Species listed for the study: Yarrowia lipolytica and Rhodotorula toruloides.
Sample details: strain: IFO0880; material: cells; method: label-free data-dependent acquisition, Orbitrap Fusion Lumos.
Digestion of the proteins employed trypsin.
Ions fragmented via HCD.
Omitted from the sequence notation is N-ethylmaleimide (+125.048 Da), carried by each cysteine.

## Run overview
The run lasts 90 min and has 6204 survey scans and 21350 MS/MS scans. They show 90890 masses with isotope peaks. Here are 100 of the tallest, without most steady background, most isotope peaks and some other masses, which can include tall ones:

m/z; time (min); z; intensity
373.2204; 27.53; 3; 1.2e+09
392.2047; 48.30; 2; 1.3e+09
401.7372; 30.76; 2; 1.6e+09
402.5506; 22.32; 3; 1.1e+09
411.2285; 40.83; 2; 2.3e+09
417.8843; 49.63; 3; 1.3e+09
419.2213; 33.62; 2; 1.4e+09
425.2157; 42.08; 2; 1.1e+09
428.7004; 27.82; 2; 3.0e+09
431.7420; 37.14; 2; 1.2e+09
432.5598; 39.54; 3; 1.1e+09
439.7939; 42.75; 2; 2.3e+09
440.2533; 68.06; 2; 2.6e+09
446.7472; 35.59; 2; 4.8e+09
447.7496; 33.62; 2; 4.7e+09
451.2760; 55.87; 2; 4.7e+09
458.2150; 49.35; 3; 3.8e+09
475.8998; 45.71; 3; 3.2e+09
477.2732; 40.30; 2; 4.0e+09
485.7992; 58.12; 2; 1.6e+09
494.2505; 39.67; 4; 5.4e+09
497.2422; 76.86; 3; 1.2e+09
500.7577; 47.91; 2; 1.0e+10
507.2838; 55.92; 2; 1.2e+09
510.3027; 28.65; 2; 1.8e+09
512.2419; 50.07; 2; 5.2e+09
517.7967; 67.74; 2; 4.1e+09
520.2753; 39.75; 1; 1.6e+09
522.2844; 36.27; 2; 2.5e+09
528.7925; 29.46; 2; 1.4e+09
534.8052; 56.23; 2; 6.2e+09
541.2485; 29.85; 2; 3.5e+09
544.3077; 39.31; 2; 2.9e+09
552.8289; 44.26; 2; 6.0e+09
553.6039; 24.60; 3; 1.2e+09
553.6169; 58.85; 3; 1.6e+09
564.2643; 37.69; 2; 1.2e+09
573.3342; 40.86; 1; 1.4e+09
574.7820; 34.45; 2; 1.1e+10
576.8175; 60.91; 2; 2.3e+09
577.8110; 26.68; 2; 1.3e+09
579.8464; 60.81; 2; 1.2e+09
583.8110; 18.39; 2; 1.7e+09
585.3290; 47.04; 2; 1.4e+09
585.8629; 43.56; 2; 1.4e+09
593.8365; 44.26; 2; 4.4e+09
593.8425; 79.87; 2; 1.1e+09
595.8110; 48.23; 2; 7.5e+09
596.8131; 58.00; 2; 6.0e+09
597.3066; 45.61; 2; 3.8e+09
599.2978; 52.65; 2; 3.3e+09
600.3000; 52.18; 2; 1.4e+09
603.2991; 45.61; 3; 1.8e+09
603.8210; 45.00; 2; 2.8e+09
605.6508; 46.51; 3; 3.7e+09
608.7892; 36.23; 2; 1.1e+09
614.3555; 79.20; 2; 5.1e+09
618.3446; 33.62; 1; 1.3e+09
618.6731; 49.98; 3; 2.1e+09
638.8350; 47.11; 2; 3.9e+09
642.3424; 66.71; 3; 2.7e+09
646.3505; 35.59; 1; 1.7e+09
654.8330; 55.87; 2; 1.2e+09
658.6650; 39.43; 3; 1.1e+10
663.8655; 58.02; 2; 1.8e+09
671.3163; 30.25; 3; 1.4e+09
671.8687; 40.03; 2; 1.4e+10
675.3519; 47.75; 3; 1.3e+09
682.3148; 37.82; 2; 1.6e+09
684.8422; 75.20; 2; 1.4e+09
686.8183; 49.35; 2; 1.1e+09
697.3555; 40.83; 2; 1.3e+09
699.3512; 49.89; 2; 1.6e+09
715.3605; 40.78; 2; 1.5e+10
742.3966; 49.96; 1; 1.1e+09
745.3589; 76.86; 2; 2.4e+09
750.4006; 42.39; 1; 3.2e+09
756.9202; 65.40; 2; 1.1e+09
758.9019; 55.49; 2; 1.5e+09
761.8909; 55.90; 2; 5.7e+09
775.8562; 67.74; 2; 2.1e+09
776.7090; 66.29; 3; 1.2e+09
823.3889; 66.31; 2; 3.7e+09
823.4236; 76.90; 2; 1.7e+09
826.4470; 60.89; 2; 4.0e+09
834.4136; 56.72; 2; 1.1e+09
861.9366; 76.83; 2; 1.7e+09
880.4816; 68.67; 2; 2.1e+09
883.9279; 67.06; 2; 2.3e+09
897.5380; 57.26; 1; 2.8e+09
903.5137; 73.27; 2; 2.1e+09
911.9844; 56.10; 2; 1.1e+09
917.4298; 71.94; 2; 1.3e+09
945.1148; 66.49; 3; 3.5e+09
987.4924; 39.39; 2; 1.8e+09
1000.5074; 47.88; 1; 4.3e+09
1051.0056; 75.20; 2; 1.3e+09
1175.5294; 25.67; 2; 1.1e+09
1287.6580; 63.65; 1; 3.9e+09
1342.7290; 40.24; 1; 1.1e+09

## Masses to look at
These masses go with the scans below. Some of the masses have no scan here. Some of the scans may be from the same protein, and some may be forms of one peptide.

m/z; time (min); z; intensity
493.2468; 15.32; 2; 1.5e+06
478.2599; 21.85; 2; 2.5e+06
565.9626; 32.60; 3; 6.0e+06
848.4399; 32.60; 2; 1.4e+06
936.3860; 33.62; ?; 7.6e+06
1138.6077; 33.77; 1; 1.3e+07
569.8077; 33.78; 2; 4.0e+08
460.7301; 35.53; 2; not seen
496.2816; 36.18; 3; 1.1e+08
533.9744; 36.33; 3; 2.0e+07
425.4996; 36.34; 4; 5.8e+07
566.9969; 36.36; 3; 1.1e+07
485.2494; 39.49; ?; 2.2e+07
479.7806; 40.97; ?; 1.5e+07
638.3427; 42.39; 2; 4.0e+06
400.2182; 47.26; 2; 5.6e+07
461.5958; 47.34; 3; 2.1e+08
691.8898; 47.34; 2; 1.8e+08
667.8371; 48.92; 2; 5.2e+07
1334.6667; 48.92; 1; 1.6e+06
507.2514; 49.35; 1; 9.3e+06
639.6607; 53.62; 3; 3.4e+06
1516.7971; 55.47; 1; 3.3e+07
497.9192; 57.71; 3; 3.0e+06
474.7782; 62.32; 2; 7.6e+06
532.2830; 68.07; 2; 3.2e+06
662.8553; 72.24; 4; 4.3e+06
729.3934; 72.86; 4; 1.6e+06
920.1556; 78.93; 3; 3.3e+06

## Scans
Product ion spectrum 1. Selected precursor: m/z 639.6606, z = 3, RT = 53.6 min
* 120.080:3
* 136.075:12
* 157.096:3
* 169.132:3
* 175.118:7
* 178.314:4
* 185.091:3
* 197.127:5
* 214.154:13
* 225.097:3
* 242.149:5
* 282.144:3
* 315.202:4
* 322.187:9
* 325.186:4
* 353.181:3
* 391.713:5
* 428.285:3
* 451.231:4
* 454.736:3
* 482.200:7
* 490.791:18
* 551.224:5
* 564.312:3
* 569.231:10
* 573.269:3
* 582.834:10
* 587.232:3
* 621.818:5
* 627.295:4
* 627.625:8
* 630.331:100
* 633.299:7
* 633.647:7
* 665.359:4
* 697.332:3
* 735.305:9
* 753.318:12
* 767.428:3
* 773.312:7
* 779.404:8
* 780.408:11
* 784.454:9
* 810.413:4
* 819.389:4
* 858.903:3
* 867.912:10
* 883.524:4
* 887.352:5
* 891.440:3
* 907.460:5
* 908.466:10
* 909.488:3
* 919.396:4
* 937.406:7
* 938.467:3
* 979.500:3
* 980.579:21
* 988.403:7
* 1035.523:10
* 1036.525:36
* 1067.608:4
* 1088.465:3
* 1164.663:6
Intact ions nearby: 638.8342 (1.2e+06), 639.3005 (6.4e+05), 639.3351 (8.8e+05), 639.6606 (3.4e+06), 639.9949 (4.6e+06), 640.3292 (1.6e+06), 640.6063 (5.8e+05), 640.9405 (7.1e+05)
Proposed sequence: SHDAASPSPSPVQLDLPAK
Confidence: 0.99
From: Uncharacterized protein (AAT19DRAFT_10634, A0A2S9ZZC5)
Fragment matches: y9 (980.579), y9++ (490.791), b8 (753.318), b6 (569.231), y11++ (582.834), y7 (784.454), b8-H2O (735.305), b5 (482.200), b10 (937.406), y11 (1164.663), b6-H2O (551.224), y10 (1067.608), PVQ internal (325.186), y3 (315.202), y8 (883.524), b10-H2O (919.396), y4 (428.285), PSP internal (282.144), y7-NH3 (767.428), b2 (225.097)
Likely interfering peptide: QIGAQNTLEFR, charge 2, m/z 638.83; its peaks: y1 (175.118), b2 (242.149), y2 (322.187), y3 (451.231), y4 (564.312), y5 (665.359), y6 (779.404), y7 (907.460), y9 (1035.523)

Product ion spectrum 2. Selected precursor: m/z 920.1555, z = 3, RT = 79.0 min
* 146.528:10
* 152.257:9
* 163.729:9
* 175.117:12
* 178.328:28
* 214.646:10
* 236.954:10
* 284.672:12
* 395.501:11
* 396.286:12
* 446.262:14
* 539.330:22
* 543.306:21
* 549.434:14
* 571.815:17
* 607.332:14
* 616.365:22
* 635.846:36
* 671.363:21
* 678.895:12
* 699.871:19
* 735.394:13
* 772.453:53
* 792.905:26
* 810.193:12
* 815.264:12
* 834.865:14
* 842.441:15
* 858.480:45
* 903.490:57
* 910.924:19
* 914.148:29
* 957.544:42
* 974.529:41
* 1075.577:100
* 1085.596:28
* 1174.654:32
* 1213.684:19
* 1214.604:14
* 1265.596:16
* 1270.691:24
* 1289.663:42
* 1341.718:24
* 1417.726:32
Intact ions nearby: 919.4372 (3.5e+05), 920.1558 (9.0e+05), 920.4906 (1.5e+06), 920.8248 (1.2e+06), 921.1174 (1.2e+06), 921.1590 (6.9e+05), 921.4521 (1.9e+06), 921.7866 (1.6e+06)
Proposed sequence: YSQRPLIVQGAGAGADVTAMGVVADAIK
Confidence: 0.99
From: Homoserine dehydrogenase (FGENESH: predicted gene_2.156, A0A0K3CD65)
Fragment matches: y11 (1075.577), y9 (903.490), y8 (772.453), b7 (858.480), y13 (1289.663), b8 (957.544), y10 (974.529), b12++ (635.846), y15 (1417.726), y12 (1174.654), precursor-H2O+++ (914.148), b9 (1085.596), b16++ (792.905), b12 (1270.691), b13 (1341.718), y6 (616.365), b13++ (671.363), b9++ (543.306), b14++ (699.871), b10++ (571.815), b17++ (842.441), b11++ (607.332), b25++ (1214.604), y4 (446.262), b15++ (735.394)

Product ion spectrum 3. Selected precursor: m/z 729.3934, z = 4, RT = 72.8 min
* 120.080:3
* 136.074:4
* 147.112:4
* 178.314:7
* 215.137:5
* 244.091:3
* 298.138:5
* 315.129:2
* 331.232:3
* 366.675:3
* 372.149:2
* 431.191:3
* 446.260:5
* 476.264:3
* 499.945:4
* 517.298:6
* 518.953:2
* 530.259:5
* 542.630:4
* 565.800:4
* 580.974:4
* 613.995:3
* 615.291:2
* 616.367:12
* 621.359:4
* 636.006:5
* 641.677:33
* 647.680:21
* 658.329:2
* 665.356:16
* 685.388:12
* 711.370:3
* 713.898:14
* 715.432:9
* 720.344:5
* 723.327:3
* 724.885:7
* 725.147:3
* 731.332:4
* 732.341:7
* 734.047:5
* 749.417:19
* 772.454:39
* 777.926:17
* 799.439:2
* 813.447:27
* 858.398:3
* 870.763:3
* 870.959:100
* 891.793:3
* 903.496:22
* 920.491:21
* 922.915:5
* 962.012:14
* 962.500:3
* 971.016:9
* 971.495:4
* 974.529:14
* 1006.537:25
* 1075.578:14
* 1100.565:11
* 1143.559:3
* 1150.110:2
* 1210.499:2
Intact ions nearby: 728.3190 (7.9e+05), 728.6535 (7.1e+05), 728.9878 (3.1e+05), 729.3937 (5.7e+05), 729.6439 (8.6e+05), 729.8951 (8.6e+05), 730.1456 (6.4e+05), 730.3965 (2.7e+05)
Relative to scan 2, this peptide measures about 156.10 Da heavier. Recurring here: scan 2's y4, y6, y8, y9, y10 and y11. Moved by the same mass, divided by the ion's charge: scan 2's b9++ to 621.359 (b10++ here), b11++ to 685.388 (b12++ here), b12++ to 713.898 (b13++ here), b13++ to 749.417 (b14++ here), b14++ to 777.926 (b15++ here).
Proposed sequence: RYSQRPLIVQGAGAGADVTAMGVVADAIK
Confidence: 0.99
From: Homoserine dehydrogenase (FGENESH: predicted gene_2.156, A0A0K3CD65)
Fragment matches: b17++ (870.959), y8 (772.454), b16++ (813.447), b20++ (1006.537), y9 (903.496), b19+++ (647.680), b18++ (920.491), b14++ (749.417), b15++ (777.926), y10 (974.529), y11 (1075.578), b13++ (713.898), b19-H2O++ (962.012), b12++ (685.388), y6 (616.367), b22++ (1100.565), y7 (715.432), b19++ (971.016), precursor-H2O++++ (724.885), y5 (517.298), b22+++ (734.047), y4 (446.260), y1 (147.112), imm. Y (136.074), b16+++ (542.630), b14+++ (499.945), b10++ (621.359), b17+++ (580.974), GAD internal (244.091), b19-NH3++ (962.500), b18+++ (613.995), y3 (331.232), b13+++ (476.264), b15+++ (518.953), AGAD internal (315.129), b23++ (1150.110)

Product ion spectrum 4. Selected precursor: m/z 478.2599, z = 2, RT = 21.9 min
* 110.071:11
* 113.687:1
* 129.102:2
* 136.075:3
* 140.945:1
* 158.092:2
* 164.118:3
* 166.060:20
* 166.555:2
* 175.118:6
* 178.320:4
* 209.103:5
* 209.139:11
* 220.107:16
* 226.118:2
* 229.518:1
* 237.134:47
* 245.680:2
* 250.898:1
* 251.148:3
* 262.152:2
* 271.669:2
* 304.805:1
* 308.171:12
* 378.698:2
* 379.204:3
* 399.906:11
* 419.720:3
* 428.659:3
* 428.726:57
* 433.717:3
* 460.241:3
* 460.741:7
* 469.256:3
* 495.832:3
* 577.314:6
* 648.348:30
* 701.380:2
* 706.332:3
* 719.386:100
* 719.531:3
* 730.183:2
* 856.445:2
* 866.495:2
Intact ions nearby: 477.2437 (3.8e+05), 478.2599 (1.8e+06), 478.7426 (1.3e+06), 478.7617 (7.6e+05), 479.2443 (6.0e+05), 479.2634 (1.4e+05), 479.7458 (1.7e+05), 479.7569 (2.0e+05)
Proposed sequence: VHAASAMIR
Confidence: 0.99
From: RHTO0S08e05622g1_1 (RHTO0S_08e05622g, A0A061B2U7)
Fragment matches: y7 (719.386), y8++ (428.726), b2 (237.134), y6 (648.348), b3 (308.171), imm. H (110.071), a2 (209.139), y5 (577.314), y1 (175.118), HA internal (209.103), precursor-H2O++ (469.256), y8-H2O++ (419.720), b4 (379.204), y8 (856.445), y7-H2O (701.380), y1-NH3 (158.092)

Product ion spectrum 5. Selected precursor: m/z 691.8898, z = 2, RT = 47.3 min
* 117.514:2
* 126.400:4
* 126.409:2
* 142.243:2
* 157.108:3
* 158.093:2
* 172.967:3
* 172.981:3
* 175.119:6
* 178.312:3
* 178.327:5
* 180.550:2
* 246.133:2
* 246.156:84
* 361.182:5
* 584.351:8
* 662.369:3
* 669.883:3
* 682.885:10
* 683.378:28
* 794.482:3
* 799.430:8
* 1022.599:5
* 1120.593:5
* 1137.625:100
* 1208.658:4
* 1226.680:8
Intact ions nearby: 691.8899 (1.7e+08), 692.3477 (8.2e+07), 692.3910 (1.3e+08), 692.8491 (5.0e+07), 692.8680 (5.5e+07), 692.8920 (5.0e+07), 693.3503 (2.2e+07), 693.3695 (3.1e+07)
Proposed sequence: RTNVIPIVEDAR
Confidence: 0.99
From: rRNA 2'-O-methyltransferase fibrillarin (Rt10032_c24g6686, A0A511KQN1)
Fragment matches: b10 (1137.625), y2 (246.156), precursor-NH3++ (683.378), precursor-H2O++ (682.885), b5 (584.351), y11 (1226.680), y7 (799.430), y1 (175.119), b10-NH3 (1120.593), b9 (1022.599), y3 (361.182), b11 (1208.658), b7 (794.482), y1-H2O (157.108), y1-NH3 (158.093)

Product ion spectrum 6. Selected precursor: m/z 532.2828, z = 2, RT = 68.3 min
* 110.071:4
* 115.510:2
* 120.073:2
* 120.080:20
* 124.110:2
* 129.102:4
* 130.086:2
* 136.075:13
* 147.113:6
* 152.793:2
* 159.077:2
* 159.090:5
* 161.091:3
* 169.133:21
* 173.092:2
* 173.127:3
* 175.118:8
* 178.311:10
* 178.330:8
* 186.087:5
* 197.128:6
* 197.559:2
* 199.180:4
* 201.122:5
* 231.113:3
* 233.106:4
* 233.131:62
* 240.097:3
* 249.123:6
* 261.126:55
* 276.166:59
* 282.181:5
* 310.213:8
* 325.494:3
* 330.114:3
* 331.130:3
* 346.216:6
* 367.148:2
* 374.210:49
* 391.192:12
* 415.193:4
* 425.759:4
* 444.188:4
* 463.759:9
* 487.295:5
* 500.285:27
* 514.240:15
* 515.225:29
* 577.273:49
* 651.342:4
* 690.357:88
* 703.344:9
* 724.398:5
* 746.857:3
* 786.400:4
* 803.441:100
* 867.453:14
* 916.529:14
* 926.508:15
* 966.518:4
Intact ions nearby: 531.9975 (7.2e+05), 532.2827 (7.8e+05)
Proposed sequence: M[Oxidation]LLLWDTR
Confidence: 0.99
From: RHTO0S03e11672g1_1 (RHTO0S_03e11672g, A0A061AM70)
Fragment matches: y6 (803.441), y5 (690.357), a2 (233.131), y2 (276.166), b2 (261.126), y4 (577.273), b3 (374.210), precursor-CH4SO++ (500.285), y7 (916.529), y3 (391.192), b3-CH4SO (310.213), y1 (175.118), a3 (346.216), b2-CH4SO (197.128), imm. W (159.090), b4 (487.295), b6-CH4SO (724.398)

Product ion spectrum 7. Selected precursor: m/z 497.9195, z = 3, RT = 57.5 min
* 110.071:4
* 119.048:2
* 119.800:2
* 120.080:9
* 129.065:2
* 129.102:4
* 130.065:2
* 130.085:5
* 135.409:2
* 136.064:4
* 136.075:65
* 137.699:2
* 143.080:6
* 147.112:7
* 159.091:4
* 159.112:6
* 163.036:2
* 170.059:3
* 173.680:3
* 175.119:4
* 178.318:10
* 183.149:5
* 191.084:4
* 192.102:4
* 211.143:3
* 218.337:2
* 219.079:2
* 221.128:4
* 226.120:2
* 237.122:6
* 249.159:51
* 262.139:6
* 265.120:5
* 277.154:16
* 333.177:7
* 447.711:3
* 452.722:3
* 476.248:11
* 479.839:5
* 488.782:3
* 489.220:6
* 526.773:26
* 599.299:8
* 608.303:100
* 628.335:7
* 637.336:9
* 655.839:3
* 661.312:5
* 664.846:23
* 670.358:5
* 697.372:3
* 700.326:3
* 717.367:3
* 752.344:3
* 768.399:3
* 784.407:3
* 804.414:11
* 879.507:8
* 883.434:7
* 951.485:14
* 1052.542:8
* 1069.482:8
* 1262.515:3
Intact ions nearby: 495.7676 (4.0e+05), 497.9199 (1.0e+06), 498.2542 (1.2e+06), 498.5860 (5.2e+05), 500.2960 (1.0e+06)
Proposed sequence: YLYTFSLRDADK
Confidence: 0.99
From: Ribosomal protein L38e (Rt10032_c12g4798, A0A511KK78)
Fragment matches: y10++ (608.303), imm. Y (136.075), a2 (249.159), y9++ (526.773), y11++ (664.846), b2 (277.154), y8 (951.485), y8++ (476.248), y7 (804.414), imm. F (120.080), y10-H2O++ (599.299), y9 (1052.542), y1 (147.112), y3 (333.177), y2 (262.139), YT-CO internal (237.122), YT internal (265.120), y1-NH3 (130.085), y1-H2O (129.102), y11-H2O++ (655.839)

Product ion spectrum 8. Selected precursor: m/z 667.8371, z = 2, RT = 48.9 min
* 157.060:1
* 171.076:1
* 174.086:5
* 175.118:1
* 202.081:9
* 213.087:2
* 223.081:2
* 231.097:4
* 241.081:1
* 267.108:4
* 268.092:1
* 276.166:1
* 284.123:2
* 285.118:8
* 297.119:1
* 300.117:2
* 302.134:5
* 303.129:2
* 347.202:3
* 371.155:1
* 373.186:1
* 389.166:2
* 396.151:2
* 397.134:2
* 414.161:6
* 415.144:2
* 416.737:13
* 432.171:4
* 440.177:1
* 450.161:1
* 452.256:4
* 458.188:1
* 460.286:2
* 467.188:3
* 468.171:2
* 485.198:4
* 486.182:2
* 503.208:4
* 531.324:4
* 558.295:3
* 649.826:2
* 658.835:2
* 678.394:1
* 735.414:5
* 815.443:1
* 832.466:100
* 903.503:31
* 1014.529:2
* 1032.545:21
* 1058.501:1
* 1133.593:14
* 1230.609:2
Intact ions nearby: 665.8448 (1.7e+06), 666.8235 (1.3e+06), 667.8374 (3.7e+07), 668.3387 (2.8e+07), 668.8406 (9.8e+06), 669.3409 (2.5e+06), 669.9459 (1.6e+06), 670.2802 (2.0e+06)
Proposed sequence: NSTEAPGFALATR
Confidence: 0.99
From: 50S ribosomal protein L22 (FGENESH: predicted gene_11.79, A0A0K3CLZ4)
Fragment matches: y8 (832.466), y9 (903.503), y10 (1032.545), y11 (1133.593), y8++ (416.737), b2 (202.081), b3-H2O (285.118), b4-H2O (414.161), TEA internal (302.134), y7 (735.414), a2 (174.086), b4 (432.171), b5-H2O (485.198), y5 (531.324), y9++ (452.256), b5 (503.208), TE internal (231.097), y11-H2O++ (558.295), y3 (347.202), y4 (460.286), TEA-H2O internal (284.123), b4-NH3 (415.144), y10-H2O (1014.529), b3 (303.129), precursor-H2O++ (658.835), TE-H2O internal (213.087), STEA internal (389.166), b5-NH3 (486.182), y1 (175.118), y8-NH3 (815.443), y6 (678.394), APGF internal (373.186), y2 (276.166)

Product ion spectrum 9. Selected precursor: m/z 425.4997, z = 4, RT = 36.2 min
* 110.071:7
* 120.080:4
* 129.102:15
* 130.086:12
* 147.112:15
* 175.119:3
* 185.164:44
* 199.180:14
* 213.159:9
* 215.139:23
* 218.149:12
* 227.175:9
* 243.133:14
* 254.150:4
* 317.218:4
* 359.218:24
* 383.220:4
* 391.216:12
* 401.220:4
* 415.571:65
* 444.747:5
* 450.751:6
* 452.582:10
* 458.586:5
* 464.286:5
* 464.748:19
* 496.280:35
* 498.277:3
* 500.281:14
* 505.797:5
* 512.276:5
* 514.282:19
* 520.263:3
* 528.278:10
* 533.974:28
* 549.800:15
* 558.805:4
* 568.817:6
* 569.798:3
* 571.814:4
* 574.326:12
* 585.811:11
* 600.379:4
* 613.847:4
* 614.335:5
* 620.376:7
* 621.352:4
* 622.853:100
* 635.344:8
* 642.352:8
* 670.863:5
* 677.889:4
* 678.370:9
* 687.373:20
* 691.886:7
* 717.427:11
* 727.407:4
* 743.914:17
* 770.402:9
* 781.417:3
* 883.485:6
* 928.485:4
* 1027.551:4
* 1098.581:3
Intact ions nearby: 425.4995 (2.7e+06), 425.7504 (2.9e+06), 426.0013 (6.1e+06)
Proposed sequence: VILEPHRHPGVFVAK
Confidence: 0.99
From: rRNA 2'-O-methyltransferase fibrillarin (Rt10032_c24g6686, A0A511KQN1)
Fragment matches: y11++ (622.853), y11+++ (415.571), a2 (185.164), y13+++ (496.280), y14+++ (533.974), y7++ (359.218), LE-CO internal (215.139), y12++ (687.373), y13++ (743.914), y1 (147.112), y1-H2O (129.102), IL-CO internal (199.180), LE internal (243.133), y1-NH3 (130.086), y2 (218.149), y10++ (574.326), y7 (717.427), PHRH internal (528.278), y12-H2O++ (678.370), IL internal (227.175), b2 (213.159), y6 (620.376), imm. H (110.071), b12++ (691.886), b10++ (568.817), y11-NH3++ (614.335), y9++ (505.797), y4 (464.286), y12+++ (458.586), PGV internal (254.150), PGVF internal (401.220), imm. F (120.080), y3 (317.218), y10+++ (383.220), EPHR internal (520.263)

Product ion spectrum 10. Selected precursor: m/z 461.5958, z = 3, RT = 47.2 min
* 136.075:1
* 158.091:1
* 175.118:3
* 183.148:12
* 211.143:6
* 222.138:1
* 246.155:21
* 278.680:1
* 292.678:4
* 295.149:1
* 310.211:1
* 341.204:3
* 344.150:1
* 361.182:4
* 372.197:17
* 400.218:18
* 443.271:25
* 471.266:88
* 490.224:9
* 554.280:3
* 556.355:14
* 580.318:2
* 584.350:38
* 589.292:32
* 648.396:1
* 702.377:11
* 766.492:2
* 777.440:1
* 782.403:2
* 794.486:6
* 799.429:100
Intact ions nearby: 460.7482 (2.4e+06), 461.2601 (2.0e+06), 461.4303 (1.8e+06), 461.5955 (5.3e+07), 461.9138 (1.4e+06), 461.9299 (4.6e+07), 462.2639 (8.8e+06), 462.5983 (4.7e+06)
Same neutral mass as scan 5, at another charge and at about the same time. Recurring here: that scan's b5, b7, y1, y2, y3 and y7.
Proposed sequence: RTNVIPIVEDAR
Confidence: 0.99
From: rRNA 2'-O-methyltransferase fibrillarin (Rt10032_c24g6686, A0A511KQN1)
Fragment matches: y7 (799.429), b4 (471.266), b5 (584.350), y5 (589.292), a4 (443.271), y2 (246.155), y7++ (400.218), b3 (372.197), a5 (556.355), IP-CO internal (183.148), y6 (702.377), y4 (490.224), IP internal (211.143), b7 (794.486), b5++ (292.678), y3 (361.182), b6++ (341.204), y1 (175.118), PIVED internal (554.280), a7 (766.492), y7-NH3 (782.403), VIP internal (310.211), y1-NH3 (158.091), y5++ (295.149)

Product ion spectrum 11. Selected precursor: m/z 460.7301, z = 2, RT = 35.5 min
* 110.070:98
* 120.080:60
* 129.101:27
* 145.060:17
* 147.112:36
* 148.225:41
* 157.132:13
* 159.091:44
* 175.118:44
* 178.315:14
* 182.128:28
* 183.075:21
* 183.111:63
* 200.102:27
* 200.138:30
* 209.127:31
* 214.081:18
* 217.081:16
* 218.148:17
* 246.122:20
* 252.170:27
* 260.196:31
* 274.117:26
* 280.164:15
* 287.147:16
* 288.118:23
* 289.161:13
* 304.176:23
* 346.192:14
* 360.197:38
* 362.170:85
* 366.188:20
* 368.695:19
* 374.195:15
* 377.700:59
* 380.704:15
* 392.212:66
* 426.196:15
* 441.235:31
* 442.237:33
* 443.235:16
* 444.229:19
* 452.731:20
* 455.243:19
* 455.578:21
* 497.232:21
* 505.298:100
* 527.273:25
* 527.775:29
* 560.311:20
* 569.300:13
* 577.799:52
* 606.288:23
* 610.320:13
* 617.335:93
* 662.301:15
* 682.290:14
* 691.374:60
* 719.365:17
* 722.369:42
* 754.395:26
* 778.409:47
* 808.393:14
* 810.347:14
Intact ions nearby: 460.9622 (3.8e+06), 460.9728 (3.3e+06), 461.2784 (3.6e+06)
Proposed sequence: none found

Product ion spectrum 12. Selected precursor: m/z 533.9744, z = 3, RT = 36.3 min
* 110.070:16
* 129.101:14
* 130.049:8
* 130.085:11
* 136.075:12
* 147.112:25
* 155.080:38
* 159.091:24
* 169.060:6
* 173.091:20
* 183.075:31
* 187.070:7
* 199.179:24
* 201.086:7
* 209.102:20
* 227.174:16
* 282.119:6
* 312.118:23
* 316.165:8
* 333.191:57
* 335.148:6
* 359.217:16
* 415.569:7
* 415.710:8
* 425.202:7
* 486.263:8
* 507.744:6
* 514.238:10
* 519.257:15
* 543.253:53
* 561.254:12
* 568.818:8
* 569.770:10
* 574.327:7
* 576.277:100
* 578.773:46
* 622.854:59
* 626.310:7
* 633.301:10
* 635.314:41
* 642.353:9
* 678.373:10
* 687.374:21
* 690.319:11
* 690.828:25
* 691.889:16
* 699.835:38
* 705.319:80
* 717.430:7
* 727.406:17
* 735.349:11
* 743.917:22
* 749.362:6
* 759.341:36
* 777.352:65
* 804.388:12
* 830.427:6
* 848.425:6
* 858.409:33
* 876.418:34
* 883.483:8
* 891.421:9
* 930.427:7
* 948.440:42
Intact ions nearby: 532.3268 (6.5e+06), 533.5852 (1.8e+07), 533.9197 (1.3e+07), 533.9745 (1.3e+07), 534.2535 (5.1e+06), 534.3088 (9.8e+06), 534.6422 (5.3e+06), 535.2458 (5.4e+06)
Relative to scan 9, the neutral mass is about 99.07 Da lighter. The two peak together, so the shorter may have broken off the longer in the ion source. The peaks in common include that scan's y1, y7, y7++, y10++, y11++, y11+++, y12++ and y13++. Moved by the same mass, divided by the ion's charge: that scan's b12++ to 642.353 (b11++ here).
Proposed sequence: ILEPHRHPGVFVAK
Confidence: 0.99
From: rRNA 2'-O-methyltransferase fibrillarin (Rt10032_c24g6686, A0A511KQN1)
Fragment matches: y11++ (622.854), y1 (147.112), a2 (199.179), y13++ (743.917), y12++ (687.374), b13++ (727.406), y7++ (359.217), b12++ (691.889), b2 (227.174), imm. H (110.070), y1-H2O (129.101), y1-NH3 (130.085), y12-H2O++ (678.373), b11++ (642.353), b7 (883.483), b10++ (568.818), y7 (717.430), y10++ (574.327), y11+++ (415.569)

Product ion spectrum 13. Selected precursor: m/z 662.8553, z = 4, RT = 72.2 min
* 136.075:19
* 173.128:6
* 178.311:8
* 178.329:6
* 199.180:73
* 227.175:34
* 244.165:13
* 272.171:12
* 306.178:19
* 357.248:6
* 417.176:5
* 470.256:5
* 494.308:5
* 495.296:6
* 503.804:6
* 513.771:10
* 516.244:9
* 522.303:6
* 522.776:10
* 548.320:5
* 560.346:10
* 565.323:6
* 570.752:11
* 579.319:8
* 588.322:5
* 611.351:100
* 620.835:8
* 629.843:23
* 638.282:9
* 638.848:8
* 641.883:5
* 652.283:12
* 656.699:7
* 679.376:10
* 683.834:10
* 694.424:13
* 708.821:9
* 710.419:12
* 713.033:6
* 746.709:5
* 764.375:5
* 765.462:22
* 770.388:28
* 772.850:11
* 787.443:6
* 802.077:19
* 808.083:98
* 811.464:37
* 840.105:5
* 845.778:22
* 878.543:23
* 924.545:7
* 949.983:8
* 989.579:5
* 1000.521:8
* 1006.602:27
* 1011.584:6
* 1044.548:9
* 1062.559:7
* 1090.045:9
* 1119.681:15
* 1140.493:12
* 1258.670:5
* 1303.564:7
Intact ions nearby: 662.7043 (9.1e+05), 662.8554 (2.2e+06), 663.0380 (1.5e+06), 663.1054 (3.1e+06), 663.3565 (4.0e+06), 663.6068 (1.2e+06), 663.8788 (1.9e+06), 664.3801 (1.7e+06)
Proposed sequence: LLLATHTSGEDNNYLQIATVHLPK
Confidence: 0.99
From: RHTO0S03e11672g1_1 (RHTO0S_03e11672g, A0A061AM70)
Fragment matches: y22+++ (808.083), a2 (199.180), b2 (227.175), y21+++ (770.388), y9 (1006.602), y8 (878.543), y7 (765.462), y23+++ (845.778), imm. Y (136.075), y10 (1119.681), y2 (244.165), y6 (694.424), b13++ (683.834), y10++ (560.346), y17++ (949.983), y9-NH3++ (495.296), y3 (357.248), y19+++ (713.033), y9++ (503.804), y20+++ (746.709), y11++ (641.883), y9-NH3 (989.579), y4 (494.308)

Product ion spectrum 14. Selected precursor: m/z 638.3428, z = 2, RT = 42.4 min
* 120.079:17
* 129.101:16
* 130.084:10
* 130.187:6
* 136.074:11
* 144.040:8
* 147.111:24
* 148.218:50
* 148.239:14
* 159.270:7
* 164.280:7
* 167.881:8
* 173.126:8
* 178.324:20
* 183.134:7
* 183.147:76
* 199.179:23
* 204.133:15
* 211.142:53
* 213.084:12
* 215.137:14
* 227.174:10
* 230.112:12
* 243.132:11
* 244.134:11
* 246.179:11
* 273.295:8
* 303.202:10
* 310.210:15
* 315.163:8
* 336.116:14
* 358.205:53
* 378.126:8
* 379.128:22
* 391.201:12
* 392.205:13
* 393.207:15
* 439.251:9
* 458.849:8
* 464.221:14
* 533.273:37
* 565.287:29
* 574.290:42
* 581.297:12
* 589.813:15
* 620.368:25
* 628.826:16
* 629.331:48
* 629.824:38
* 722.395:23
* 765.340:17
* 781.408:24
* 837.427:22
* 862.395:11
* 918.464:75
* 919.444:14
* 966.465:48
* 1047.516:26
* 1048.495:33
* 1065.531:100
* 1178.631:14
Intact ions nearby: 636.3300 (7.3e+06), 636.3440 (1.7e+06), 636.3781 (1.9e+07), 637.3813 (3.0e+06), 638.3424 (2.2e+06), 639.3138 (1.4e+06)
Proposed sequence: PIVEDARHPNK
Confidence: 0.99
From: rRNA 2'-O-methyltransferase fibrillarin (Rt10032_c24g6686, A0A511KQN1)
Fragment matches: y9 (1065.531), a2 (183.147), b8 (918.464), y3 (358.205), b2 (211.142), precursor-H2O++ (629.331), y8 (966.465), precursor-NH3++ (629.824), y9++ (533.273), y9-NH3 (1048.495), b10++ (565.287), y9-H2O (1047.516), y1 (147.111), b7 (781.408), y6 (722.395), y7 (837.427), y1-H2O (129.101), y10++ (589.813), b3 (310.210), y10 (1178.631), y10-NH3++ (581.297), y1-NH3 (130.084), b4 (439.251)

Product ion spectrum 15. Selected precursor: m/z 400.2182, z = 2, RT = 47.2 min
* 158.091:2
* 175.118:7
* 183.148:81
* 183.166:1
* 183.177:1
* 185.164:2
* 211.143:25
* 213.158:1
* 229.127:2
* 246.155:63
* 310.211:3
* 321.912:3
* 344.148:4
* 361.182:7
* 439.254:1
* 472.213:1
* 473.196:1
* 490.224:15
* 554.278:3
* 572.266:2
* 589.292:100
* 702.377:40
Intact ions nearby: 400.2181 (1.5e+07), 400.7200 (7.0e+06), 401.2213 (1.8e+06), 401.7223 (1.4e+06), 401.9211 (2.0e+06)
Compared with scan 14, this peptide measures about 476.25 Da lighter. The peaks in common include that scan's b2, b3 and b4. Shifted by that mass: that scan's y7 to 361.182 (y3 here), y8 to 490.224 (y4 here), y9 to 589.292 (y5 here), y10 to 702.377 (y6 here).
Proposed sequence: PIVEDAR
Confidence: 0.99
From: rRNA 2'-O-methyltransferase fibrillarin (Rt10032_c24g6686, A0A511KQN1)
Fragment matches: y5 (589.292), a2 (183.148), y2 (246.155), y6 (702.377), b2 (211.143), y4 (490.224), y1 (175.118), y3 (361.182), b5 (554.278), b3 (310.211), y1-NH3 (158.091), y2-NH3 (229.127), IV-CO internal (185.164), y5-NH3 (572.266), b4 (439.254), IV internal (213.158), y4-H2O (472.213), y4-NH3 (473.196)

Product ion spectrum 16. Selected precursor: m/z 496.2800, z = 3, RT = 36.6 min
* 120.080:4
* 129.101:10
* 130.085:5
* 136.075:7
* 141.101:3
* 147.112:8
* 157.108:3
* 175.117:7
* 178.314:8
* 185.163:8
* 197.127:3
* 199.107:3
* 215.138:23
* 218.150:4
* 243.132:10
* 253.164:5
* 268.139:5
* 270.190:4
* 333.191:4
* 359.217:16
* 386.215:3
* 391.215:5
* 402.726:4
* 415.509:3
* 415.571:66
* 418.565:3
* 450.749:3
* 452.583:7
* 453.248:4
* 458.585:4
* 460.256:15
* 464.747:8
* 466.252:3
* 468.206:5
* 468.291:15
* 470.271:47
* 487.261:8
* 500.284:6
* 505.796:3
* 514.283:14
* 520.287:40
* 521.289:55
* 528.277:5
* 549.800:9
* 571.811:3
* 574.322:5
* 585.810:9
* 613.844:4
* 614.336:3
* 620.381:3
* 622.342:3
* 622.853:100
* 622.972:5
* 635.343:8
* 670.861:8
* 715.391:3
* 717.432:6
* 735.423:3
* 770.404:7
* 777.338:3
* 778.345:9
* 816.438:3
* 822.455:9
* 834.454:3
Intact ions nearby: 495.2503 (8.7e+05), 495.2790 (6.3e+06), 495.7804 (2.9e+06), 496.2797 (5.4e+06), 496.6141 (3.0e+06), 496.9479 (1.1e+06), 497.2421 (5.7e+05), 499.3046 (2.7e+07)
Relative to scan 12, this peptide measures about 113.08 Da lighter. The peaks in common include scan 12's y1, y7, y7++, y10++, y11++ and y11+++. Moved by the same mass, divided by the ion's charge: scan 12's b7 to 770.404 (b6 here), b11++ to 585.810 (b10++ here), b12++ to 635.343 (b11++ here), b13++ to 670.861 (b12++ here).
Proposed sequence: LEPHRHPGVFVAK
Confidence: 0.99
From: rRNA 2'-O-methyltransferase fibrillarin (Rt10032_c24g6686, A0A511KQN1)
Fragment matches: y11++ (622.853), y11+++ (415.571), a2 (215.138), y7++ (359.217), y1-H2O (129.101), b2 (243.132), b10++ (585.810), y1 (147.112), b12++ (670.861), b11++ (635.343), b6 (770.404), y7 (717.432), PGVFV internal (500.284), y1-NH3 (130.085), PHRH internal (528.277), y10++ (574.322), imm. F (120.080), y12+++ (458.585), y2 (218.150), y6 (620.381), y11-NH3++ (614.336), y9++ (505.796)

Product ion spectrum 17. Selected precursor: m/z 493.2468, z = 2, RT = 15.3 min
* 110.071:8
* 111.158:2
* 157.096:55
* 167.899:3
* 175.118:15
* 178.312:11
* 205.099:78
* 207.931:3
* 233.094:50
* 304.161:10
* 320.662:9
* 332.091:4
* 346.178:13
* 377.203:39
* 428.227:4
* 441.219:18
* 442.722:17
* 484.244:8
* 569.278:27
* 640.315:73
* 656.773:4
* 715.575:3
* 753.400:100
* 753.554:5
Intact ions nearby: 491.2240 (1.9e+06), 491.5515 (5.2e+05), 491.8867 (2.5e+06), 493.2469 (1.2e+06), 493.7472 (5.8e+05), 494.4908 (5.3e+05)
Proposed sequence: TMLAQHER
Confidence: 0.99
From: BY PROTMAP: gi|472586806|gb|EMS24325.1| single-strand binding protein [Rhodosporidium toruloides NP11] gi|647398218|emb|CDR41908.1| RHTO0S06e07712g1_1 [Rhodosporidium toruloides] (FGENESH: predicted gene_3.489, A0A0K3CC30)
Fragment matches: y6 (753.400), a2 (205.099), y5 (640.315), b2 (233.094), y6++ (377.203), y4 (569.278), y3 (441.219), y7++ (442.722), y1 (175.118), b3 (346.178), y2 (304.161), y5++ (320.662), precursor-H2O++ (484.244), imm. H (110.071)

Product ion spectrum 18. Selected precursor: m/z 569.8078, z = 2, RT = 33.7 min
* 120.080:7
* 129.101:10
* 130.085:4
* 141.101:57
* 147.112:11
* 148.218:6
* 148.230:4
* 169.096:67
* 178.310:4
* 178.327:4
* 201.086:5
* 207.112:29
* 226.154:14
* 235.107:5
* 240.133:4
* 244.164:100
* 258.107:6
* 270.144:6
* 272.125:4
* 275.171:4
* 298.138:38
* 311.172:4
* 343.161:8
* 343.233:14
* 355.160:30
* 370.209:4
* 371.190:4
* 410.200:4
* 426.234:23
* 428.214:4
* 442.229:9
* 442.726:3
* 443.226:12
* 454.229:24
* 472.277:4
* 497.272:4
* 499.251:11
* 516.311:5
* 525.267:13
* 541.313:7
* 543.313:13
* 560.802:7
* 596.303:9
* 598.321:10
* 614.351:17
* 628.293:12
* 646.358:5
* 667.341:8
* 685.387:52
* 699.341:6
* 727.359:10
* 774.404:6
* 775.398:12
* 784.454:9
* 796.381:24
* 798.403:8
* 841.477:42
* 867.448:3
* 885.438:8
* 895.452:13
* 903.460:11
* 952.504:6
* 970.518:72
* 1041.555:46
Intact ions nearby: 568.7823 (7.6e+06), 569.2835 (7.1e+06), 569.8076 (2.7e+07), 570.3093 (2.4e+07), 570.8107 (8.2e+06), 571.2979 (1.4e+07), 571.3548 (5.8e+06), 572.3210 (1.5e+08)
Proposed sequence: PAEGVAAAEVPK
Confidence: 0.99
From: 50S ribosomal protein L22 (FGENESH: predicted gene_11.79, A0A0K3CLZ4)
Fragment matches: y2 (244.164), y10 (970.518), b2 (169.096), a2 (141.101), y7 (685.387), y11 (1041.555), y9 (841.477), b3 (298.138), b4 (355.160), b5 (454.229), b9 (796.381), a5 (426.234), y6 (614.351), y3 (343.233), y2-H2O (226.154), b10 (895.452), y5 (543.313), b6 (525.267), y1 (147.112), y1-H2O (129.101), y8 (784.454), b7 (596.303), b8 (667.341), AAAE internal (343.161), precursor-H2O++ (560.802), AEG internal (258.107), a3 (270.144), y10-H2O (952.504), AE internal (201.086), AAEV internal (371.190), y1-NH3 (130.085), a6 (497.272), AAE internal (272.125), y4 (472.277)

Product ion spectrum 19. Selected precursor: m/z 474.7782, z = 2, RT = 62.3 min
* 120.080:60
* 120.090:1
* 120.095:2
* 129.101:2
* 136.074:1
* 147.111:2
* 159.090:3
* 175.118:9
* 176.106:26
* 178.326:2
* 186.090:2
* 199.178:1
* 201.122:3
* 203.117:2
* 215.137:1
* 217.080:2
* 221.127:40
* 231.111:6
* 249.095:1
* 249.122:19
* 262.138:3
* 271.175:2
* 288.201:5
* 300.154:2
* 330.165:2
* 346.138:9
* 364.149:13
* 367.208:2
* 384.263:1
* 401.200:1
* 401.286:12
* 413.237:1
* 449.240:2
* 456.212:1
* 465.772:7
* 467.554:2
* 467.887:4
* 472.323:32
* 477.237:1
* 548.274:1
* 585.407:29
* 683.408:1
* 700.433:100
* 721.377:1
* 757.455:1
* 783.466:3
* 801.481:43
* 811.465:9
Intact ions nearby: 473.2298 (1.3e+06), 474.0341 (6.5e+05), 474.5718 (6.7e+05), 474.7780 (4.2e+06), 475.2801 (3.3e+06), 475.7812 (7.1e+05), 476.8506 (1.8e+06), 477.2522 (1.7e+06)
Proposed sequence: FTDLALIR
Confidence: 0.99
From: Peroxisomal membrane protein PEX14 (FGENESH: predicted gene_13.215, A0A0K3CLI4)
Fragment matches: y6 (700.433), imm. F (120.080), y7 (801.481), a2 (221.127), y4 (472.323), y5 (585.407), b2 (249.122), b3 (364.149), y3 (401.286), b3-H2O (346.138), y1 (175.118), precursor-H2O++ (465.772), b2-H2O (231.111), y2 (288.201), y7-H2O (783.466), a4 (449.240), DLA internal (300.154), TD internal (217.080), y2-NH3 (271.175), TDL internal (330.165), DLAL internal (413.237), y3-NH3 (384.263), b4 (477.237), TDLA internal (401.200), b5 (548.274), y6-NH3 (683.408)

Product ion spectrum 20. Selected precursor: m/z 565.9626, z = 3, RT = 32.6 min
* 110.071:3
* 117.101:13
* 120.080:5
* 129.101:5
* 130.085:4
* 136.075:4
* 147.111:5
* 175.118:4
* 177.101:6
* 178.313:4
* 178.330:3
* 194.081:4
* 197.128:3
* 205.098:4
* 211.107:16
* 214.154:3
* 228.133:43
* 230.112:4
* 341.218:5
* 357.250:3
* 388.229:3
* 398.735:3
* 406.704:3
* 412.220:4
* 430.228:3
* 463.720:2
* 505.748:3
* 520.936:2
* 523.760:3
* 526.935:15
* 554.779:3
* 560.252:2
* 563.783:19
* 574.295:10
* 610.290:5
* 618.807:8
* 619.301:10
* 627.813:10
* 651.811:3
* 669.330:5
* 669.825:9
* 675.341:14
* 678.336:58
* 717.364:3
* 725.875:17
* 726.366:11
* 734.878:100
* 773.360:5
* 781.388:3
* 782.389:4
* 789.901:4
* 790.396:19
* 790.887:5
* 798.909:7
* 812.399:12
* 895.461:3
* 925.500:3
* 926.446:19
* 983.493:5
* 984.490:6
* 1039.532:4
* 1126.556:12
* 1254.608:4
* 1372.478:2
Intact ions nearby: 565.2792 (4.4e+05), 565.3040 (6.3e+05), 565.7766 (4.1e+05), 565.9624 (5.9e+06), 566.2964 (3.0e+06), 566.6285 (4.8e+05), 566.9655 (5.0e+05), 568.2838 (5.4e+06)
Proposed sequence: VQITQSINHTGEVNR
Confidence: 0.99
From: RHTO0S03e11672g1_1 (RHTO0S_03e11672g, A0A061AM70)
Fragment matches: y13++ (734.878), y12++ (678.336), b2 (228.133), y14-NH3++ (790.396), y8 (926.446), y10++ (563.783), y13-H2O++ (725.875), b2-NH3 (211.107), y6 (675.341), y10 (1126.556), y7 (812.399), y13-NH3++ (726.366), y11++ (627.813), y5 (574.295), y11-NH3++ (619.301), y12-NH3++ (669.825), y11-H2O++ (618.807), y14++ (798.909), y12-H2O++ (669.330), b3 (341.218), y1 (175.118), y9 (1039.532), y14-H2O++ (789.901), y11 (1254.608), TQ internal (230.112), y7++ (406.704), ITQS internal (430.228), y3 (388.229), y10-H2O++ (554.779), imm. H (110.071), y8++ (463.720)

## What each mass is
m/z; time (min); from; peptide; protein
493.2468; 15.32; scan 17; TMLAQHER; BY PROTMAP: gi|472586806|gb|EMS24325.1| single-strand binding protein [Rhodosporidium toruloides NP11] gi|647398218|emb|CDR41908.1| RHTO0S06e07712g1_1 [Rhodosporidium toruloides] (A0A0K3CC30)
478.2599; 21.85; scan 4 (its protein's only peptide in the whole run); VHAASAMIR; RHTO0S08e05622g1_1 (A0A061B2U7) (rests on one peptide)
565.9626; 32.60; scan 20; VQITQSINHTGEVNR; RHTO0S03e11672g1_1 (A0A061AM70)
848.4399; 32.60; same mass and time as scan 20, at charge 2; VQITQSINHTGEVNR; RHTO0S03e11672g1_1 (A0A061AM70)
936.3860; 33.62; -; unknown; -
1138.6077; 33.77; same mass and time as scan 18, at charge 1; PAEGVAAAEVPK; 50S ribosomal protein L22 (A0A0K3CLZ4)
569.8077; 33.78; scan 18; PAEGVAAAEVPK; 50S ribosomal protein L22 (A0A0K3CLZ4)
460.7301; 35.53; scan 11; unknown; -
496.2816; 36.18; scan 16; LEPHRHPGVFVAK; rRNA 2'-O-methyltransferase fibrillarin (A0A511KQN1)
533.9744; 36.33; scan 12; ILEPHRHPGVFVAK; rRNA 2'-O-methyltransferase fibrillarin (A0A511KQN1)
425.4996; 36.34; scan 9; VILEPHRHPGVFVAK; rRNA 2'-O-methyltransferase fibrillarin (A0A511KQN1)
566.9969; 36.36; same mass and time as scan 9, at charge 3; VILEPHRHPGVFVAK; rRNA 2'-O-methyltransferase fibrillarin (A0A511KQN1)
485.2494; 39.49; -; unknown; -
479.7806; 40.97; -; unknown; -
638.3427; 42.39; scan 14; PIVEDARHPNK; rRNA 2'-O-methyltransferase fibrillarin (A0A511KQN1)
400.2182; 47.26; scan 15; PIVEDAR; rRNA 2'-O-methyltransferase fibrillarin (A0A511KQN1)
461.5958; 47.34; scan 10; RTNVIPIVEDAR; rRNA 2'-O-methyltransferase fibrillarin (A0A511KQN1)
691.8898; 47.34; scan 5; RTNVIPIVEDAR; rRNA 2'-O-methyltransferase fibrillarin (A0A511KQN1)
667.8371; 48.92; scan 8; NSTEAPGFALATR; 50S ribosomal protein L22 (A0A0K3CLZ4)
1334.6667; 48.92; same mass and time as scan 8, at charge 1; NSTEAPGFALATR; 50S ribosomal protein L22 (A0A0K3CLZ4)
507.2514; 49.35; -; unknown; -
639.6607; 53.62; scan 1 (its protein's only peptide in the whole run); SHDAASPSPSPVQLDLPAK; Uncharacterized protein (A0A2S9ZZC5) (rests on one peptide)
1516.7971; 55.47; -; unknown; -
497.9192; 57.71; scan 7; YLYTFSLRDADK; Ribosomal protein L38e (A0A511KK78)
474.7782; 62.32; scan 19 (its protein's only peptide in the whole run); FTDLALIR; Peroxisomal membrane protein PEX14 (A0A0K3CLI4) (rests on one peptide)
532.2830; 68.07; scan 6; M[Oxidation]LLLWDTR; RHTO0S03e11672g1_1 (A0A061AM70)
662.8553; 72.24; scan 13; LLLATHTSGEDNNYLQIATVHLPK; RHTO0S03e11672g1_1 (A0A061AM70)
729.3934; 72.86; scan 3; RYSQRPLIVQGAGAGADVTAMGVVADAIK; Homoserine dehydrogenase (A0A0K3CD65)
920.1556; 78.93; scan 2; YSQRPLIVQGAGAGADVTAMGVVADAIK; Homoserine dehydrogenase (A0A0K3CD65)

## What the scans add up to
- Scans 2 and 3: 2 peptides of Homoserine dehydrogenase (FGENESH: predicted gene_2.156, A0A0K3CD65). These scans cover residues 494-522 of its 533 residues.
- Scans 5, 9, 10, 12, 14, 15 and 16: 6 peptides of rRNA 2'-O-methyltransferase fibrillarin (Rt10032_c24g6686, A0A511KQN1). These scans cover residues 101-115 and 229-244 of its 342 residues.
- Scans 6, 13 and 20: 3 peptides of RHTO0S03e11672g1_1 (RHTO0S_03e11672g, A0A061AM70). These scans cover residues 64-87, 114-128 and 251-258 of its 422 residues.
- Scans 8 and 18: 2 peptides of 50S ribosomal protein L22 (FGENESH: predicted gene_11.79, A0A0K3CLZ4). These scans cover residues 66-77 and 246-258 of its 272 residues.